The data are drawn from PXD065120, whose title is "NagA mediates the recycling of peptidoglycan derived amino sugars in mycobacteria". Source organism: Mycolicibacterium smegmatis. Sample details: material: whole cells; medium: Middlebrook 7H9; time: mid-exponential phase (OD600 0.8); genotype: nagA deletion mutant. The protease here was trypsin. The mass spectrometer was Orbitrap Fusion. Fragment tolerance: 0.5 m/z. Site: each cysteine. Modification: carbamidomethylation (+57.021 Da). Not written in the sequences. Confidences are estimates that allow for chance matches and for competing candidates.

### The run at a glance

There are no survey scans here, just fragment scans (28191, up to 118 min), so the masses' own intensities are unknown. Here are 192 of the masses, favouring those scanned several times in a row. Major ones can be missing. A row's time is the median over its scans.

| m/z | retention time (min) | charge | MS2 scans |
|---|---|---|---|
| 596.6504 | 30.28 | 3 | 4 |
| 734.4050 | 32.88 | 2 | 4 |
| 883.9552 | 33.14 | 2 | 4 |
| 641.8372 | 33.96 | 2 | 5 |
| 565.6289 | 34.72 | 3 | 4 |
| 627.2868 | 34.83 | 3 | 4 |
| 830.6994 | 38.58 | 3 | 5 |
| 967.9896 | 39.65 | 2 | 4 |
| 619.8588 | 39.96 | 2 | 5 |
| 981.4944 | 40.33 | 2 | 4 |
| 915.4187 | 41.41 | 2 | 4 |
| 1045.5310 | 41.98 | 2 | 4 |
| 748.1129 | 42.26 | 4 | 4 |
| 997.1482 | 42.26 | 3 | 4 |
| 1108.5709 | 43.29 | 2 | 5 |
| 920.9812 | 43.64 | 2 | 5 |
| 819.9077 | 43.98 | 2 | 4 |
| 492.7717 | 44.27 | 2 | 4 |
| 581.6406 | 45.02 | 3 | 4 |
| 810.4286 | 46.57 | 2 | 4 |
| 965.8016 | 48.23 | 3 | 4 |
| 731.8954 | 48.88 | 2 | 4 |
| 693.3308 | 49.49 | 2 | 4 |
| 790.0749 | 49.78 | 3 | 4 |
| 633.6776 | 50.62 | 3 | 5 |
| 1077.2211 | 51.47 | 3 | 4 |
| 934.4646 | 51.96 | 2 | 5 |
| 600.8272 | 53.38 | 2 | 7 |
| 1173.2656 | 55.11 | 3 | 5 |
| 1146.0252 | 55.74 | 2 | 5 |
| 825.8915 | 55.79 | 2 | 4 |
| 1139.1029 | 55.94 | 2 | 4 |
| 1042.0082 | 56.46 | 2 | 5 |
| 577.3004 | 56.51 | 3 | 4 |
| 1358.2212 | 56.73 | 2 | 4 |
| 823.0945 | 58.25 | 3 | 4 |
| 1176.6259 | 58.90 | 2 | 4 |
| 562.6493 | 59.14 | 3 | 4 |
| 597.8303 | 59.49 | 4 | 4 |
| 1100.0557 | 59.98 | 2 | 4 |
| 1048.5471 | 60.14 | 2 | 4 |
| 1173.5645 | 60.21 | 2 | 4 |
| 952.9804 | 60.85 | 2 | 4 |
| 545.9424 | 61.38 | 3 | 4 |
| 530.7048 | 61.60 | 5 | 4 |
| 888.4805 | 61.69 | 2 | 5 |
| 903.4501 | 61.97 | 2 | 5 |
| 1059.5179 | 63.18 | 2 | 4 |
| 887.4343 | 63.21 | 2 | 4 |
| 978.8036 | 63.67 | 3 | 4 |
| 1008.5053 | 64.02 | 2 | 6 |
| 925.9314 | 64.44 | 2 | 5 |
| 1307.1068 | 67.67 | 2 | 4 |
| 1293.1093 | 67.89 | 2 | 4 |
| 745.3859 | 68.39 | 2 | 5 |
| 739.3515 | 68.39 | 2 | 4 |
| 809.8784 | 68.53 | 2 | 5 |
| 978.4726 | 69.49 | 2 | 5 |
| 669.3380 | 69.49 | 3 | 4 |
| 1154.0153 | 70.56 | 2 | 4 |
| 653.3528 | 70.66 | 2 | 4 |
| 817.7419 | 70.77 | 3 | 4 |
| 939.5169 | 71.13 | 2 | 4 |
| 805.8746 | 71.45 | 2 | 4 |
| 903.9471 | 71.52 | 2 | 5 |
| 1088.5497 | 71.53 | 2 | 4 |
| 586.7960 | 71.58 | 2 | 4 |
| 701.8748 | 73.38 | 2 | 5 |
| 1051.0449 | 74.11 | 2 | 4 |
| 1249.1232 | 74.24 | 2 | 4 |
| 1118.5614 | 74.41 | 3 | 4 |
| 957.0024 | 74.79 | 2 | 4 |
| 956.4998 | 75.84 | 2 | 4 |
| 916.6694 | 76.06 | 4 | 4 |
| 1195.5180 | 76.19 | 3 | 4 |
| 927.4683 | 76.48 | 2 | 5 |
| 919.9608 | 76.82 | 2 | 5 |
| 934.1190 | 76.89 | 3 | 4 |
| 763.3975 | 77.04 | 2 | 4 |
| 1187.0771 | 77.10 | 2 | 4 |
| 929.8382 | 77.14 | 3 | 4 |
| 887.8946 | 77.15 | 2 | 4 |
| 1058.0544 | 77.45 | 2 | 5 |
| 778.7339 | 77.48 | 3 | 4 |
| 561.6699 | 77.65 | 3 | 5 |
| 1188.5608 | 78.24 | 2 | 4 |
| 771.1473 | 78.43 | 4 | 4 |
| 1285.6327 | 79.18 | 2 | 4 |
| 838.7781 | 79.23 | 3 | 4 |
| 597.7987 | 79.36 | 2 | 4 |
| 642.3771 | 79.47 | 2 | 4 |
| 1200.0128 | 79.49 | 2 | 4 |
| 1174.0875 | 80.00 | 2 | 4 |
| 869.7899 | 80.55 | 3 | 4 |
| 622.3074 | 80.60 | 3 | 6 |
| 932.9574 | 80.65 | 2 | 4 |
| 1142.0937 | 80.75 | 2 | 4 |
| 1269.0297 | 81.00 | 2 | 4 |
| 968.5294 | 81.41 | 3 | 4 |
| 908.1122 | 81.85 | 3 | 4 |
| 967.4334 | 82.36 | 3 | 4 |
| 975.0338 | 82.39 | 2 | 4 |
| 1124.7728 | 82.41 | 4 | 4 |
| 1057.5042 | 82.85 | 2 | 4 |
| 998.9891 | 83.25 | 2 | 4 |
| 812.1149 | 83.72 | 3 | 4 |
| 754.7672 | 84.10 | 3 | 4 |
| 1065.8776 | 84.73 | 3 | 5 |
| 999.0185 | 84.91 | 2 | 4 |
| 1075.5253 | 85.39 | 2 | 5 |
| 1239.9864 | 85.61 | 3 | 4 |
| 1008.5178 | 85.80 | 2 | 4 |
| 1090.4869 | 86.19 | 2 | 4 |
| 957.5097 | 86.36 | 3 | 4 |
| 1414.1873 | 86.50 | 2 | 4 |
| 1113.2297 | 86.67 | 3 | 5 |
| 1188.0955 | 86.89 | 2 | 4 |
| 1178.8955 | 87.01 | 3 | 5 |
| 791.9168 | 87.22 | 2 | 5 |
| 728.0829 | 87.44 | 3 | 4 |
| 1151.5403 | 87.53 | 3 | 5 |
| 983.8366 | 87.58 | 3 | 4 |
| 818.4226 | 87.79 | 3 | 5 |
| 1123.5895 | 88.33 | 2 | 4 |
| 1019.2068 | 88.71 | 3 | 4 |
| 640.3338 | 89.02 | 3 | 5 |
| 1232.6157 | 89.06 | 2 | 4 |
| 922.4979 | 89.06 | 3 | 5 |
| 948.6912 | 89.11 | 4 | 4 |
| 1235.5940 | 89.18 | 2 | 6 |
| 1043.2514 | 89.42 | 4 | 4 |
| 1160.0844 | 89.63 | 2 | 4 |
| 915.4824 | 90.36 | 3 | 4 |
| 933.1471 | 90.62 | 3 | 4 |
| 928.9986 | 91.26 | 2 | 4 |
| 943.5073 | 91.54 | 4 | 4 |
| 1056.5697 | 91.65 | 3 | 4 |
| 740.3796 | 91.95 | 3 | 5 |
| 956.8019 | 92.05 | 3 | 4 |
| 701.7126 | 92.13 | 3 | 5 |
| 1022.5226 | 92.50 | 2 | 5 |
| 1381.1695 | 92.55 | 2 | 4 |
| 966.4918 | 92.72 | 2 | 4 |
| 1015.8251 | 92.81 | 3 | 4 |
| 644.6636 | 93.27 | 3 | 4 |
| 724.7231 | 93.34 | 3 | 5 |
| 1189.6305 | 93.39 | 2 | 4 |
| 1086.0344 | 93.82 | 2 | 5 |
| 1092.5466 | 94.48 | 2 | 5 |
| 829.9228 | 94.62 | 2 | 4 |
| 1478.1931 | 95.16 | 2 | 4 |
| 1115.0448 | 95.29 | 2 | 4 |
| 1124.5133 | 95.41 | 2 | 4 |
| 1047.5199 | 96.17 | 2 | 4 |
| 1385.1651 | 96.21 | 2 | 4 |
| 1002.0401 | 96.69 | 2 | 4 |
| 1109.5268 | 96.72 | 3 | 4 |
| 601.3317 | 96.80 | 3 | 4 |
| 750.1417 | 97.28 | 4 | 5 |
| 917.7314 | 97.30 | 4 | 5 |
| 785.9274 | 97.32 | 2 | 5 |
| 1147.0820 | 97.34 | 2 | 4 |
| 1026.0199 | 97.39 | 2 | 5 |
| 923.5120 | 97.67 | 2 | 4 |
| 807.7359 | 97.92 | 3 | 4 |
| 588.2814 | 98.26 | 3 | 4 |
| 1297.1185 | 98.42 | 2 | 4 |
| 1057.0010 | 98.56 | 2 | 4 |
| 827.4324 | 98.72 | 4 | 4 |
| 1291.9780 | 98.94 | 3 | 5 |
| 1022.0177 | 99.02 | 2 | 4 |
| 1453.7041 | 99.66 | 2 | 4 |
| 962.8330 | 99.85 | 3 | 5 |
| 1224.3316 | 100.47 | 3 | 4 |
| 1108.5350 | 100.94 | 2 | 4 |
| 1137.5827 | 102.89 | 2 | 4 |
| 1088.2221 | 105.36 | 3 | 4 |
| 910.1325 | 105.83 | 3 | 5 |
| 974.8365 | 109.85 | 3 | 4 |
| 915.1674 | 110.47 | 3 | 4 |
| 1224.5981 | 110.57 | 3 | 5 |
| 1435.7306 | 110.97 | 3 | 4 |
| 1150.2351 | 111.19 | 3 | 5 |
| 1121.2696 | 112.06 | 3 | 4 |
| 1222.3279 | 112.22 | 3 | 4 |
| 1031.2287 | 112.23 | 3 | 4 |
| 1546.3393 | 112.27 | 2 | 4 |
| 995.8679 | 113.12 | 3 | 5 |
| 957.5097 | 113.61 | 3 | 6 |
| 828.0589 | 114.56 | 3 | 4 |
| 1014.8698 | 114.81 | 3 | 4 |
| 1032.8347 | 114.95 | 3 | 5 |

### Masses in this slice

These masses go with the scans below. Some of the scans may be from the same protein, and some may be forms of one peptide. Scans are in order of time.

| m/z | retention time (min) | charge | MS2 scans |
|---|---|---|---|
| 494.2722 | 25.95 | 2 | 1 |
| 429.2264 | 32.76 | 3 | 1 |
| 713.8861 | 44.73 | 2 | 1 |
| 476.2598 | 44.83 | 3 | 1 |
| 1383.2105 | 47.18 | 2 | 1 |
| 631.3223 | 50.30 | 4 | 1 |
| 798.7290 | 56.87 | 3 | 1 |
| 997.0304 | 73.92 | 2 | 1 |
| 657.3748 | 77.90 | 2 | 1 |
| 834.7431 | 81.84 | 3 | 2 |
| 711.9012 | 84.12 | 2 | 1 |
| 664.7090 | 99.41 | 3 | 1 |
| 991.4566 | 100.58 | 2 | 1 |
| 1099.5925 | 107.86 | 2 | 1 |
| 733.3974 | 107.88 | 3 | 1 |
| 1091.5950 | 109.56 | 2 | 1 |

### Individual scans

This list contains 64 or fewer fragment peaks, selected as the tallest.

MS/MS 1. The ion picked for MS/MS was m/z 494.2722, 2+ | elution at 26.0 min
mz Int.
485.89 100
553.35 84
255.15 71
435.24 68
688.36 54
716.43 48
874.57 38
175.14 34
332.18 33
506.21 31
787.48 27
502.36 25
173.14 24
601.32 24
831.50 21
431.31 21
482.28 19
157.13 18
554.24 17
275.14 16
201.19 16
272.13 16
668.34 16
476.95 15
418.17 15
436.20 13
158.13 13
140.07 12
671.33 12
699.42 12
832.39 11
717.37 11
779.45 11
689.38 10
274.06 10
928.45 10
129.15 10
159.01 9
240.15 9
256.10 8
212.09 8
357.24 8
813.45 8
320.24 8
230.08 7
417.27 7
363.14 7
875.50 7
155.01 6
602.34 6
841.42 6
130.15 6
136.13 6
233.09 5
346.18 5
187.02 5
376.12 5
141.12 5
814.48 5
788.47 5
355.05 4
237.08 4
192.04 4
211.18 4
What it could be:
  RYDAPIPR | 0.99
Matched peaks: 175.14: y1, 272.13: y2, 482.28: y4, 553.35: y5, 668.34: y6, 831.50: y7, 320.24: b2, 435.24: b3, 506.21: b4, 716.43: b6, 813.45: b7, 157.13: y1-H2O, 255.15: y2-NH3, 417.27: b3-H2O, 418.17: b3-NH3, 699.42: b6-NH3, 129.15: a1, 136.13: Imm-Y, 436.20: b3 isotope, 554.24: y5 isotope, 717.37: b6 isotope, 832.39: y7 isotope

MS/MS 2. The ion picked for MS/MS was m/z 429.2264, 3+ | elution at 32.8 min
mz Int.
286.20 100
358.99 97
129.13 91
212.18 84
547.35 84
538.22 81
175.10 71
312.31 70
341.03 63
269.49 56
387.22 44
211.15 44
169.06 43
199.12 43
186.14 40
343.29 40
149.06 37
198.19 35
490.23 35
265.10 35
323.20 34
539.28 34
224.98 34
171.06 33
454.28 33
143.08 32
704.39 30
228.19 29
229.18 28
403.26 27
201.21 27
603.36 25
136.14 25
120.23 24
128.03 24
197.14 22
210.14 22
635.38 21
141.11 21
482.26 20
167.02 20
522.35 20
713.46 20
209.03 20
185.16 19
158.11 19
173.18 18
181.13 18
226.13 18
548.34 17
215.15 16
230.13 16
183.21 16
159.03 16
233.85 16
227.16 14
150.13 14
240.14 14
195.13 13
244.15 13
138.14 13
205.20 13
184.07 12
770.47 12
What it could be:
  REHDILAFER | 0.99
Matched peaks: 175.10: y1, 522.35: y4, 635.38: y5, 286.20: b2, 212.18: b3++, 538.22: b4, 158.11: y1-NH3, 129.13: a1, 120.23: Imm-F, 539.28: b4 isotope

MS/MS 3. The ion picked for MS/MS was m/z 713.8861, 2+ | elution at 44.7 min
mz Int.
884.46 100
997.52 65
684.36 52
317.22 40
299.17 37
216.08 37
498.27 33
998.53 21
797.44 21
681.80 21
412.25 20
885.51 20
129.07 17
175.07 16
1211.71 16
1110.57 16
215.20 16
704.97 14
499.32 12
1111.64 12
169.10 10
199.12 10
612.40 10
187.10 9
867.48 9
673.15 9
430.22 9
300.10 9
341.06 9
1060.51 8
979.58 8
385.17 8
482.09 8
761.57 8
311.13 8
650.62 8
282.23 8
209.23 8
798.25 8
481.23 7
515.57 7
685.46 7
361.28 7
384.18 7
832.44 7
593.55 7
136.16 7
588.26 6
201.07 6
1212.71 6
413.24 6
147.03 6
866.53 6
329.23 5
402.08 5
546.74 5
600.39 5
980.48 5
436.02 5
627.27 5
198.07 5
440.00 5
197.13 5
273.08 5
What it could be:
  TNTLLSIGEHSVR | 0.99
Matched peaks: 175.07: y1, 361.28: y3, 498.27: y4, 627.27: y5, 684.36: y6, 797.44: y7, 884.46: y8, 997.52: y9, 1110.57: y10, 1211.71: y11, 216.08: b2, 317.22: b3, 430.22: b4, 481.23: y4-NH3, 866.53: y8-H2O, 867.48: y8-NH3, 979.58: y9-H2O, 198.07: b2-H2O, 199.12: b2-NH3, 299.17: b3-H2O, 412.25: b4-H2O, 612.40: b6-H2O, 704.97: p-H2O++, 499.32: y4 isotope, 685.46: y6 isotope, 798.25: y7 isotope, 885.51: y8 isotope, 998.53: y9 isotope, 1111.64: y10 isotope, 1212.71: y11 isotope

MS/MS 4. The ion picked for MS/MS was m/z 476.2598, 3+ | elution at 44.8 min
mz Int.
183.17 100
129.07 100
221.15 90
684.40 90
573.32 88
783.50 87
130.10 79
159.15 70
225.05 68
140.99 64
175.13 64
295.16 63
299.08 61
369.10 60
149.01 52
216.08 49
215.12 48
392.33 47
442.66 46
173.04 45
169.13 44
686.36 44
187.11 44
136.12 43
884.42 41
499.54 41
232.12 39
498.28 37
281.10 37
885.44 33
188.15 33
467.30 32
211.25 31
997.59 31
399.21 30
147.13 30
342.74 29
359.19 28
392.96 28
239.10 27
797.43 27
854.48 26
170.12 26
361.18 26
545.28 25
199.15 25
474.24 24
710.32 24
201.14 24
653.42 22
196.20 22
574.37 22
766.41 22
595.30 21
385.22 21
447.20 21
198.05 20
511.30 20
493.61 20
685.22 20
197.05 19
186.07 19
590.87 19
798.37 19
Same neutral mass as scan 3, in a different charge state and at about the same time. The peaks in common include that scan's b2, y1, y3, y4, y6, y7, y8 and y9.
What it could be:
  TNTLLSIGEHSVR | 0.99
Matched peaks: 175.13: y1, 361.18: y3, 498.28: y4, 684.40: y6, 342.74: y6++, 797.43: y7, 399.21: y7++, 884.42: y8, 997.59: y9, 499.54: y9++, 216.08: b2, 198.05: b2-H2O, 199.15: b2-NH3, 442.66: y8++ or y12+++, 685.22: y6 isotope

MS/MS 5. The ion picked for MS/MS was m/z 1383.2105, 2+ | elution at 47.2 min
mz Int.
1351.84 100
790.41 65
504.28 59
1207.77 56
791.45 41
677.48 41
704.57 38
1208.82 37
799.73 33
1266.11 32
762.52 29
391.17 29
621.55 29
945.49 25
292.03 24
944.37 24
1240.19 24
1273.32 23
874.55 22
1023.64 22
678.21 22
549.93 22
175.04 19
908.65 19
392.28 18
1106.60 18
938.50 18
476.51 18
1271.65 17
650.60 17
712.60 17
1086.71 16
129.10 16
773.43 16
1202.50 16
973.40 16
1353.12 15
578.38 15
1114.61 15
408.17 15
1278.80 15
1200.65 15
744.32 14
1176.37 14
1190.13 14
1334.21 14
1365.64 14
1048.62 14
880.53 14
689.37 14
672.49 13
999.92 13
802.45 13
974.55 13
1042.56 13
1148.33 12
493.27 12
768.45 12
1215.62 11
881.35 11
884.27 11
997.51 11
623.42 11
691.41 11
What it could be:
  TGKPGHVLPAEIAESAPTAGLM[+15.9949]QTSSAK | 0.99
Matched peaks: 493.27: y5, 621.55: y6, 768.45: y7, 938.50: y9, 1207.77: y12, 1278.80: y13, 1365.64: y14, 1240.19: y25++, 578.38: b6, 677.48: b7, 790.41: b8, 1200.65: b12, 1271.65: b13, 129.10: y1-H2O, 773.43: b8-NH3, 762.52: a8, 791.45: b8 isotope, 1208.82: y12 isotope

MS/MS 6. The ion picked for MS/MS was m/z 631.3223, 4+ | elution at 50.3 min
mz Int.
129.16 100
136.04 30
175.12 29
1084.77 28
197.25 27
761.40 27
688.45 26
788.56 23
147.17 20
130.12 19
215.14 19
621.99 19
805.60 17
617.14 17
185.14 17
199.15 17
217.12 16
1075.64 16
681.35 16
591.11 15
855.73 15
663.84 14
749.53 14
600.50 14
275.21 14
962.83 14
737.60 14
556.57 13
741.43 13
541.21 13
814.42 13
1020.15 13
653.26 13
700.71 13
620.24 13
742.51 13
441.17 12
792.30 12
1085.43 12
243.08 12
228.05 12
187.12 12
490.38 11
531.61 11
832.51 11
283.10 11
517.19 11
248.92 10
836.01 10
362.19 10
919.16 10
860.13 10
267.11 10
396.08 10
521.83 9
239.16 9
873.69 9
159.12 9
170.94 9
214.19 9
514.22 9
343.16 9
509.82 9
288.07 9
What it could be:
  KIIEDTLVEHELNYHFHEGAK | 0.99
Matched peaks: 147.17: y1, 275.21: y3, 541.21: y5, 688.45: y6, 741.43: y12++, 855.73: y14++, 962.83: y16++, 1020.15: y17++, 1084.77: y18++, 129.16: y1-H2O, 214.19: a2, 136.04: Imm-Y

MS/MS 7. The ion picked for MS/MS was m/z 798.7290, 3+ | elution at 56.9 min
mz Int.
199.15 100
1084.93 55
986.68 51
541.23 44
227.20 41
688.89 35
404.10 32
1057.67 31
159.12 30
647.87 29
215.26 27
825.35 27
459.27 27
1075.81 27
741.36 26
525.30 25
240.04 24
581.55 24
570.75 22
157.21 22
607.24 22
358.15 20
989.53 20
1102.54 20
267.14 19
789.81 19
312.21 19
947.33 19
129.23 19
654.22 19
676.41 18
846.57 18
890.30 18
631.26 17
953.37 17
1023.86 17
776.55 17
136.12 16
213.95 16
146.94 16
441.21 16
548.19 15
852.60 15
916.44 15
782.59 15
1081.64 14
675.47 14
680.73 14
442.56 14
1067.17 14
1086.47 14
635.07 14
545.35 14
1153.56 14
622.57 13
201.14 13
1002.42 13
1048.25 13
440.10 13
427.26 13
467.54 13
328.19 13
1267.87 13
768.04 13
Compared with scan 6, the neutral mass is about 128.09 Da lighter. The peaks in common include scan 6's y1, y5, y12++ and y18++.
What it could be:
  IIEDTLVEHELNYHFHEGAK | 0.90
Matched peaks: 146.94: y1, 404.10: y4, 541.23: y5, 825.35: y7, 1102.54: y9, 741.36: y12++, 570.75: y14+++, 1084.93: y18++, 227.20: b2, 201.14: y2-NH3, 776.55: b13-H2O++, 199.15: a2, 328.19: a3, 136.12: Imm-Y

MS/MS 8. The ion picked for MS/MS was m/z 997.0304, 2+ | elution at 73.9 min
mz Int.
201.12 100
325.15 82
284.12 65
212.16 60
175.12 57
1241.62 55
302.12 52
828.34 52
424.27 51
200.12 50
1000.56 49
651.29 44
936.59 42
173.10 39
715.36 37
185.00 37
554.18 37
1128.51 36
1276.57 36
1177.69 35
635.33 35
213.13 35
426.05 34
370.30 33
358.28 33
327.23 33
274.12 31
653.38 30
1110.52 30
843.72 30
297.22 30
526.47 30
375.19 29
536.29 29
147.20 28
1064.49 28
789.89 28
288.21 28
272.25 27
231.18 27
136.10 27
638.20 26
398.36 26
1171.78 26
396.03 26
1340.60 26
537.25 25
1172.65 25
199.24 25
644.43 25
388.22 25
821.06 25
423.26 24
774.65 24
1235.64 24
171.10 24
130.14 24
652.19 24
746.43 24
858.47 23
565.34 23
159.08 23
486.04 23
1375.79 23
What it could be:
  AGTPNIVVLQGDLPAM[+15.9949]QPR | 0.99
Matched peaks: 175.12: y1, 272.25: y2, 715.36: y6, 828.34: y7, 1000.56: y9, 1128.51: y10, 1241.62: y11, 1340.60: y12, 327.23: b4, 554.18: b6, 653.38: b7, 1375.79: b14, 212.16: b3-H2O, 423.26: b5-H2O, 424.27: b5-NH3, 536.29: b6-H2O, 635.33: b7-H2O

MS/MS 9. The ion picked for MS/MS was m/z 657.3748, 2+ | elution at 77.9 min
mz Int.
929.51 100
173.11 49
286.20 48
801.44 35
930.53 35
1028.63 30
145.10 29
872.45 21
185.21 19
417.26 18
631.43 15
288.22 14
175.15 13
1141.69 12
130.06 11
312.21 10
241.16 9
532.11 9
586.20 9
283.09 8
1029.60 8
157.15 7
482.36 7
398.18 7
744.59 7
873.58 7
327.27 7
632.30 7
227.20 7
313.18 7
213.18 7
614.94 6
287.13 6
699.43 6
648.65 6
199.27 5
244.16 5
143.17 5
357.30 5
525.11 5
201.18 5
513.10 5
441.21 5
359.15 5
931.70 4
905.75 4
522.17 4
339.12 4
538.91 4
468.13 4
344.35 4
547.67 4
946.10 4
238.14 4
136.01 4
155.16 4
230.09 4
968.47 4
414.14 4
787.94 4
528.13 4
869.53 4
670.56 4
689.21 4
What it could be:
  TALVGAGLVDELR | 0.99
Matched peaks: 175.15: y1, 288.22: y2, 417.26: y3, 532.11: y4, 631.43: y5, 801.44: y7, 872.45: y8, 929.51: y9, 1028.63: y10, 1141.69: y11, 173.11: b2, 286.20: b3, 157.15: y1-H2O, 155.16: b2-H2O, 145.10: a2, 357.30: a4, 869.53: a10, 632.30: y5 isotope, 873.58: y8 isotope, 930.53: y9 isotope, 1029.60: y10 isotope

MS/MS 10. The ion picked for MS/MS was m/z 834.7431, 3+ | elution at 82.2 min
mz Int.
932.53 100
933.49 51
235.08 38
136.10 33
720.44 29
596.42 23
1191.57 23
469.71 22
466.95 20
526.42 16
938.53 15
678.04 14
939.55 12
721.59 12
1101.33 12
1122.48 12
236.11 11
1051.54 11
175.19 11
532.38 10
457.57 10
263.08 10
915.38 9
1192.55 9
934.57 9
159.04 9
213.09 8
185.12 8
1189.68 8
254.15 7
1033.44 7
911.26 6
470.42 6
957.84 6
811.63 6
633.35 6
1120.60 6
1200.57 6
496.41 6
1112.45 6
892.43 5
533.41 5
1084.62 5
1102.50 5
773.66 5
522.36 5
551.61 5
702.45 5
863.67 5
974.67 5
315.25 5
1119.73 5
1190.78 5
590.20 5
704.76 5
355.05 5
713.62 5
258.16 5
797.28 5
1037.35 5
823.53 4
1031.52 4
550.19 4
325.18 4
What it could be:
  VYPDEDHSGTVLASVPDSTPFLR | 0.99
Matched peaks: 175.19: y1, 532.38: y4, 633.35: y5, 720.44: y6, 932.53: y8, 466.95: y8++, 1031.52: y9, 1189.68: y11, 1120.60: y21++, 263.08: b2, 1200.57: b11, 702.45: y6-H2O, 235.08: a2, 915.38: a8, 136.10: Imm-Y, 721.59: y6 isotope, 933.49: y8 isotope, 1190.78: y11 isotope

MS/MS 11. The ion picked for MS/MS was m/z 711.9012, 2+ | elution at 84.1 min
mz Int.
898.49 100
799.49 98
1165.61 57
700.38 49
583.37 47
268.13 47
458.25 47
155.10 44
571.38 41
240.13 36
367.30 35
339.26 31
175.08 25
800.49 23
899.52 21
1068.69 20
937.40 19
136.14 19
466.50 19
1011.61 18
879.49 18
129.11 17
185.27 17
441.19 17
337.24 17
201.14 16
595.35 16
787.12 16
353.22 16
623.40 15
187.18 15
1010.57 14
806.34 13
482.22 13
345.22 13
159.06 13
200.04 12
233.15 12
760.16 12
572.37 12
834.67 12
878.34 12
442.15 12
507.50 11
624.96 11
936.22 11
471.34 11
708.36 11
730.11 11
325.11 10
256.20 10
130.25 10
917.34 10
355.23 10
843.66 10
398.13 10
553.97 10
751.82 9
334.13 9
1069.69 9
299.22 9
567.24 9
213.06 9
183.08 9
What it could be:
  GSLPGIVVELPGER | 0.99
Matched peaks: 175.08: y1, 458.25: y4, 571.38: y5, 700.38: y6, 799.49: y7, 898.49: y8, 1011.61: y9, 1068.69: y10, 1165.61: y11, 583.37: y11++, 355.23: b4, 441.19: y4-NH3, 240.13: b3-H2O, 337.24: b4-H2O, 572.37: y5 isotope, 800.49: y7 isotope, 899.52: y8 isotope, 1069.69: y10 isotope

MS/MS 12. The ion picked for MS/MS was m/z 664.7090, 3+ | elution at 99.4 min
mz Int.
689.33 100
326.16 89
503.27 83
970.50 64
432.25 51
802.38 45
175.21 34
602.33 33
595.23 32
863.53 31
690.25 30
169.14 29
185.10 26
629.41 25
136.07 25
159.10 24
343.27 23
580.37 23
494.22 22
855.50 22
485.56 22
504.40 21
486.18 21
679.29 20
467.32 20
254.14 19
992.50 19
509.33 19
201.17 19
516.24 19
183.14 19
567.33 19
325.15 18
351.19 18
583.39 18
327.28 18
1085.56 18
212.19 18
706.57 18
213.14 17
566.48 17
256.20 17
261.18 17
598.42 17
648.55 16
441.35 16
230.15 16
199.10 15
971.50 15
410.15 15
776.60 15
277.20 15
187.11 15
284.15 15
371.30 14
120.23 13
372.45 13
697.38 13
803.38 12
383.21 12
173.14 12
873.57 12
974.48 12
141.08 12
What it could be:
  AGTLIAAVPLDPALSVAGAER | 0.99
Matched peaks: 175.21: y1, 432.25: y4, 503.27: y5, 602.33: y6, 689.33: y7, 802.38: y8, 873.57: y9, 970.50: y10, 1085.56: y11, 648.55: y13++, 230.15: b3, 343.27: b4, 598.42: b7, 697.38: b8, 855.50: y9-H2O, 325.15: b4-H2O, 509.33: b6-H2O, 580.37: b7-H2O, 486.18: y10++ or y5-NH3, 504.40: y5 isotope, 690.25: y7 isotope, 803.38: y8 isotope, 971.50: y10 isotope

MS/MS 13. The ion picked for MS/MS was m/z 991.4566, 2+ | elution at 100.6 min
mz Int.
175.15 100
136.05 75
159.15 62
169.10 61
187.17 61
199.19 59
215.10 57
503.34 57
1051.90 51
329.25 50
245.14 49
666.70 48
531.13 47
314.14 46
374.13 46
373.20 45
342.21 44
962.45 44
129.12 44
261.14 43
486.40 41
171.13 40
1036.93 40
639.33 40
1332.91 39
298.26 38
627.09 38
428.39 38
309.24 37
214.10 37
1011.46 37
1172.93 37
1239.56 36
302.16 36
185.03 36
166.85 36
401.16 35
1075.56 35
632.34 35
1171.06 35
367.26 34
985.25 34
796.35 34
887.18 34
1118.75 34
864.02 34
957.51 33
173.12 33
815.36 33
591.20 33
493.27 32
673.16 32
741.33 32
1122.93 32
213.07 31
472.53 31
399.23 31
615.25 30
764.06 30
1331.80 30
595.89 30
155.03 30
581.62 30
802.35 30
What it could be:
  SEPASEELLFDIEEAM[+15.9949]R | 0.90
Matched peaks: 175.15: y1, 627.09: y10++, 314.14: b3, 1331.80: b12

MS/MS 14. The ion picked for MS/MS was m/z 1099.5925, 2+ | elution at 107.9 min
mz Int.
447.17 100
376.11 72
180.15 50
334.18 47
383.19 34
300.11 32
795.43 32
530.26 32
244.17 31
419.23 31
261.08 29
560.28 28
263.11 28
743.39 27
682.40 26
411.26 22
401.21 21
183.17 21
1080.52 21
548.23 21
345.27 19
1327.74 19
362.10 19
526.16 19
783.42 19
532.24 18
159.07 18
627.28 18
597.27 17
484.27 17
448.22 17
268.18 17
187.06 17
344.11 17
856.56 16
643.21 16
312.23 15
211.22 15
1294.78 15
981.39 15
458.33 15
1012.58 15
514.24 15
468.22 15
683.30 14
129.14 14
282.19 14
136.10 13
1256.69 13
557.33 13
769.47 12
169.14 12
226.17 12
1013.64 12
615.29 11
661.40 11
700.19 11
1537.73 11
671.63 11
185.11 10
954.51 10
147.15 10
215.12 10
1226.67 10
What it could be:
  LM[+15.9949]DAITPLAEDGVIWVLTPK | 0.99
Matched peaks: 147.15: y1, 244.17: y2, 345.27: y3, 458.33: y4, 557.33: y5, 743.39: y6, 856.56: y7, 1012.58: y9, 1256.69: y11, 1327.74: y12, 1537.73: y14, 769.47: y14++, 261.08: b2, 376.11: b3, 447.17: b4, 560.28: b5, 661.40: b6, 129.14: y1-H2O, 226.17: y2-H2O, 643.21: b6-H2O, 419.23: a4, 532.24: a5, 159.07: Imm-W, 448.22: b4 isotope, 1013.64: y9 isotope

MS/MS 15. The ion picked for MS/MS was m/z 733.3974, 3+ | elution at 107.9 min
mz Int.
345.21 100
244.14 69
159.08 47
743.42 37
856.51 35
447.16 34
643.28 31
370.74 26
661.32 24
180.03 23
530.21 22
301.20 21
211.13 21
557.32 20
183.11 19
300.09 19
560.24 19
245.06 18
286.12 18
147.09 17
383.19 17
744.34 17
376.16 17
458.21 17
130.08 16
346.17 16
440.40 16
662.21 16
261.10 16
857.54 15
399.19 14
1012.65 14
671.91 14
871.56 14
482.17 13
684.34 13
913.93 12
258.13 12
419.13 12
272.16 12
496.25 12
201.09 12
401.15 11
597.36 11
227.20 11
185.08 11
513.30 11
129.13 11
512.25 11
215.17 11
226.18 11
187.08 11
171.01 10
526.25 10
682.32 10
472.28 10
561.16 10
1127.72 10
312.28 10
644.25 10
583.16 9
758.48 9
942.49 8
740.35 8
The same neutral mass as scan 14, in a different charge state and at about the same time. Recurring here: that scan's y1, y2, y3, y4, y5, y6, y7 and y9.
What it could be:
  LM[+15.9949]DAITPLAEDGVIWVLTPK | 0.99
Matched peaks: 147.09: y1, 244.14: y2, 345.21: y3, 458.21: y4, 557.32: y5, 743.42: y6, 856.51: y7, 1012.65: y9, 1127.72: y10, 261.10: b2, 376.16: b3, 447.16: b4, 560.24: b5, 661.32: b6, 758.48: b7, 942.49: b9, 671.91: b13++, 129.13: y1-H2O, 130.08: y1-NH3, 226.18: y2-H2O, 643.28: b6-H2O, 740.35: b7-H2O, 419.13: a4, 159.08: Imm-W, 644.25: b6-H2O isotope, 744.34: y6 isotope, 857.54: y7 isotope

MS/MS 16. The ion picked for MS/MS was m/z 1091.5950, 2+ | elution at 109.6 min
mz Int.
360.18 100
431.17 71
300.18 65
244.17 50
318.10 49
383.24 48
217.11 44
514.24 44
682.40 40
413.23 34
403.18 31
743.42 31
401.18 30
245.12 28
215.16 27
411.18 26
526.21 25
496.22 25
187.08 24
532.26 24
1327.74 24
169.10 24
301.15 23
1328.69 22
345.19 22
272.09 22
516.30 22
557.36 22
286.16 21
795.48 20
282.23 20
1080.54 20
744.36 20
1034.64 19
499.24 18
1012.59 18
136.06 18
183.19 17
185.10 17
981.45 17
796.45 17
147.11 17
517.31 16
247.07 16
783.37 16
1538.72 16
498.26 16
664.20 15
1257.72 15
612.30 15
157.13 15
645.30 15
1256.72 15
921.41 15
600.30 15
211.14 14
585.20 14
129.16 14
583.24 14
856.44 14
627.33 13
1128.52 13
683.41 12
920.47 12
Relative to scan 15, the neutral mass is about 15.99 Da lighter. Recurring here: that scan's y1, y2, y3, y5, y6, y7 and y9. Moved by the same mass: that scan's b2 to 245.12, b3 to 360.18, b4 to 431.17, b6 to 645.30.
What it could be:
  LMDAITPLAEDGVIWVLTPK | 0.99
Matched peaks: 147.11: y1, 244.17: y2, 345.19: y3, 557.36: y5, 743.42: y6, 856.44: y7, 1012.59: y9, 1256.72: y11, 1327.74: y12, 245.12: b2, 360.18: b3, 431.17: b4, 645.30: b6, 129.16: y1-H2O, 413.23: b4-H2O, 526.21: b5-H2O, 627.33: b6-H2O, 217.11: a2, 403.18: a4, 516.30: a5, 1328.69: y12 isotope

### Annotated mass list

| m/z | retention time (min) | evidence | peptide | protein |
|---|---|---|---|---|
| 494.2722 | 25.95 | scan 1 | RYDAPIPR | Secretory lipase (I7G6E2) |
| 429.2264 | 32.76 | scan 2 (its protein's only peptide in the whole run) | REHDILAFER | Fis family transcriptional regulator (A0QQP9) (rests on one peptide) |
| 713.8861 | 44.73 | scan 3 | TNTLLSIGEHSVR | Histidine kinase (A0QQZ9) |
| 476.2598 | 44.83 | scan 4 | TNTLLSIGEHSVR | Histidine kinase (A0QQZ9) |
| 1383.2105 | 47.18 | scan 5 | TGKPGHVLPAEIAESAPTAGLM[+15.9949]QTSSAK | DUF3052 domain-containing protein (I7G4W9) |
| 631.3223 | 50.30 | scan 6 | KIIEDTLVEHELNYHFHEGAK | Histidine kinase (A0QQZ9) |
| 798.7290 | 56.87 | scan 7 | IIEDTLVEHELNYHFHEGAK | Histidine kinase (A0QQZ9) |
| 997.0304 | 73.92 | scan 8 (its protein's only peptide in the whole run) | AGTPNIVVLQGDLPAM[+15.9949]QPR | fbiD (rests on one peptide) |
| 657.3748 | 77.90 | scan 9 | TALVGAGLVDELR | Metal-sulfur cluster biosynthetic enzyme (I7G1B3) |
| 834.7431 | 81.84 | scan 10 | VYPDEDHSGTVLASVPDSTPFLR | Secretory lipase (I7G6E2) |
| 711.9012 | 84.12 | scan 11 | GSLPGIVVELPGER | Histidine kinase (A0QQZ9) |
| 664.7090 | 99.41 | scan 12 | AGTLIAAVPLDPALSVAGAER | Secretory lipase (I7G6E2) |
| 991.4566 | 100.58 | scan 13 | SEPASEELLFDIEEAM[+15.9949]R | Metal-sulfur cluster biosynthetic enzyme (I7G1B3) |
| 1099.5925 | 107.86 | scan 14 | LM[+15.9949]DAITPLAEDGVIWVLTPK | DUF3052 domain-containing protein (I7G4W9) |
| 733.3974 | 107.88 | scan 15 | LM[+15.9949]DAITPLAEDGVIWVLTPK | DUF3052 domain-containing protein (I7G4W9) |
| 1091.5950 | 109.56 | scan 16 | LMDAITPLAEDGVIWVLTPK | DUF3052 domain-containing protein (I7G4W9) |

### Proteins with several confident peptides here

- Scans 1, 10 and 12: 3 peptides of Secretory lipase (MSMEI_2321, I7G6E2). These scans cover residues 40-68 and 369-391 of its 397 residues.
- Scans 3, 4, 6, 7 and 11: 4 peptides of Histidine kinase (MSMEG_0934, A0QQZ9). These scans cover residues 5-39 and 43-55 of its 165 residues.
- Scans 5, 14, 15 and 16: 2 peptides of DUF3052 domain-containing protein (MSMEI_4221, I7G4W9). These scans cover residues 77-124 of its 145 residues.
- Scans 9 and 13: 2 peptides of Metal-sulfur cluster biosynthetic enzyme (MSMEI_3048, I7G1B3). These scans cover residues 2-18 and 72-84 of its 113 residues.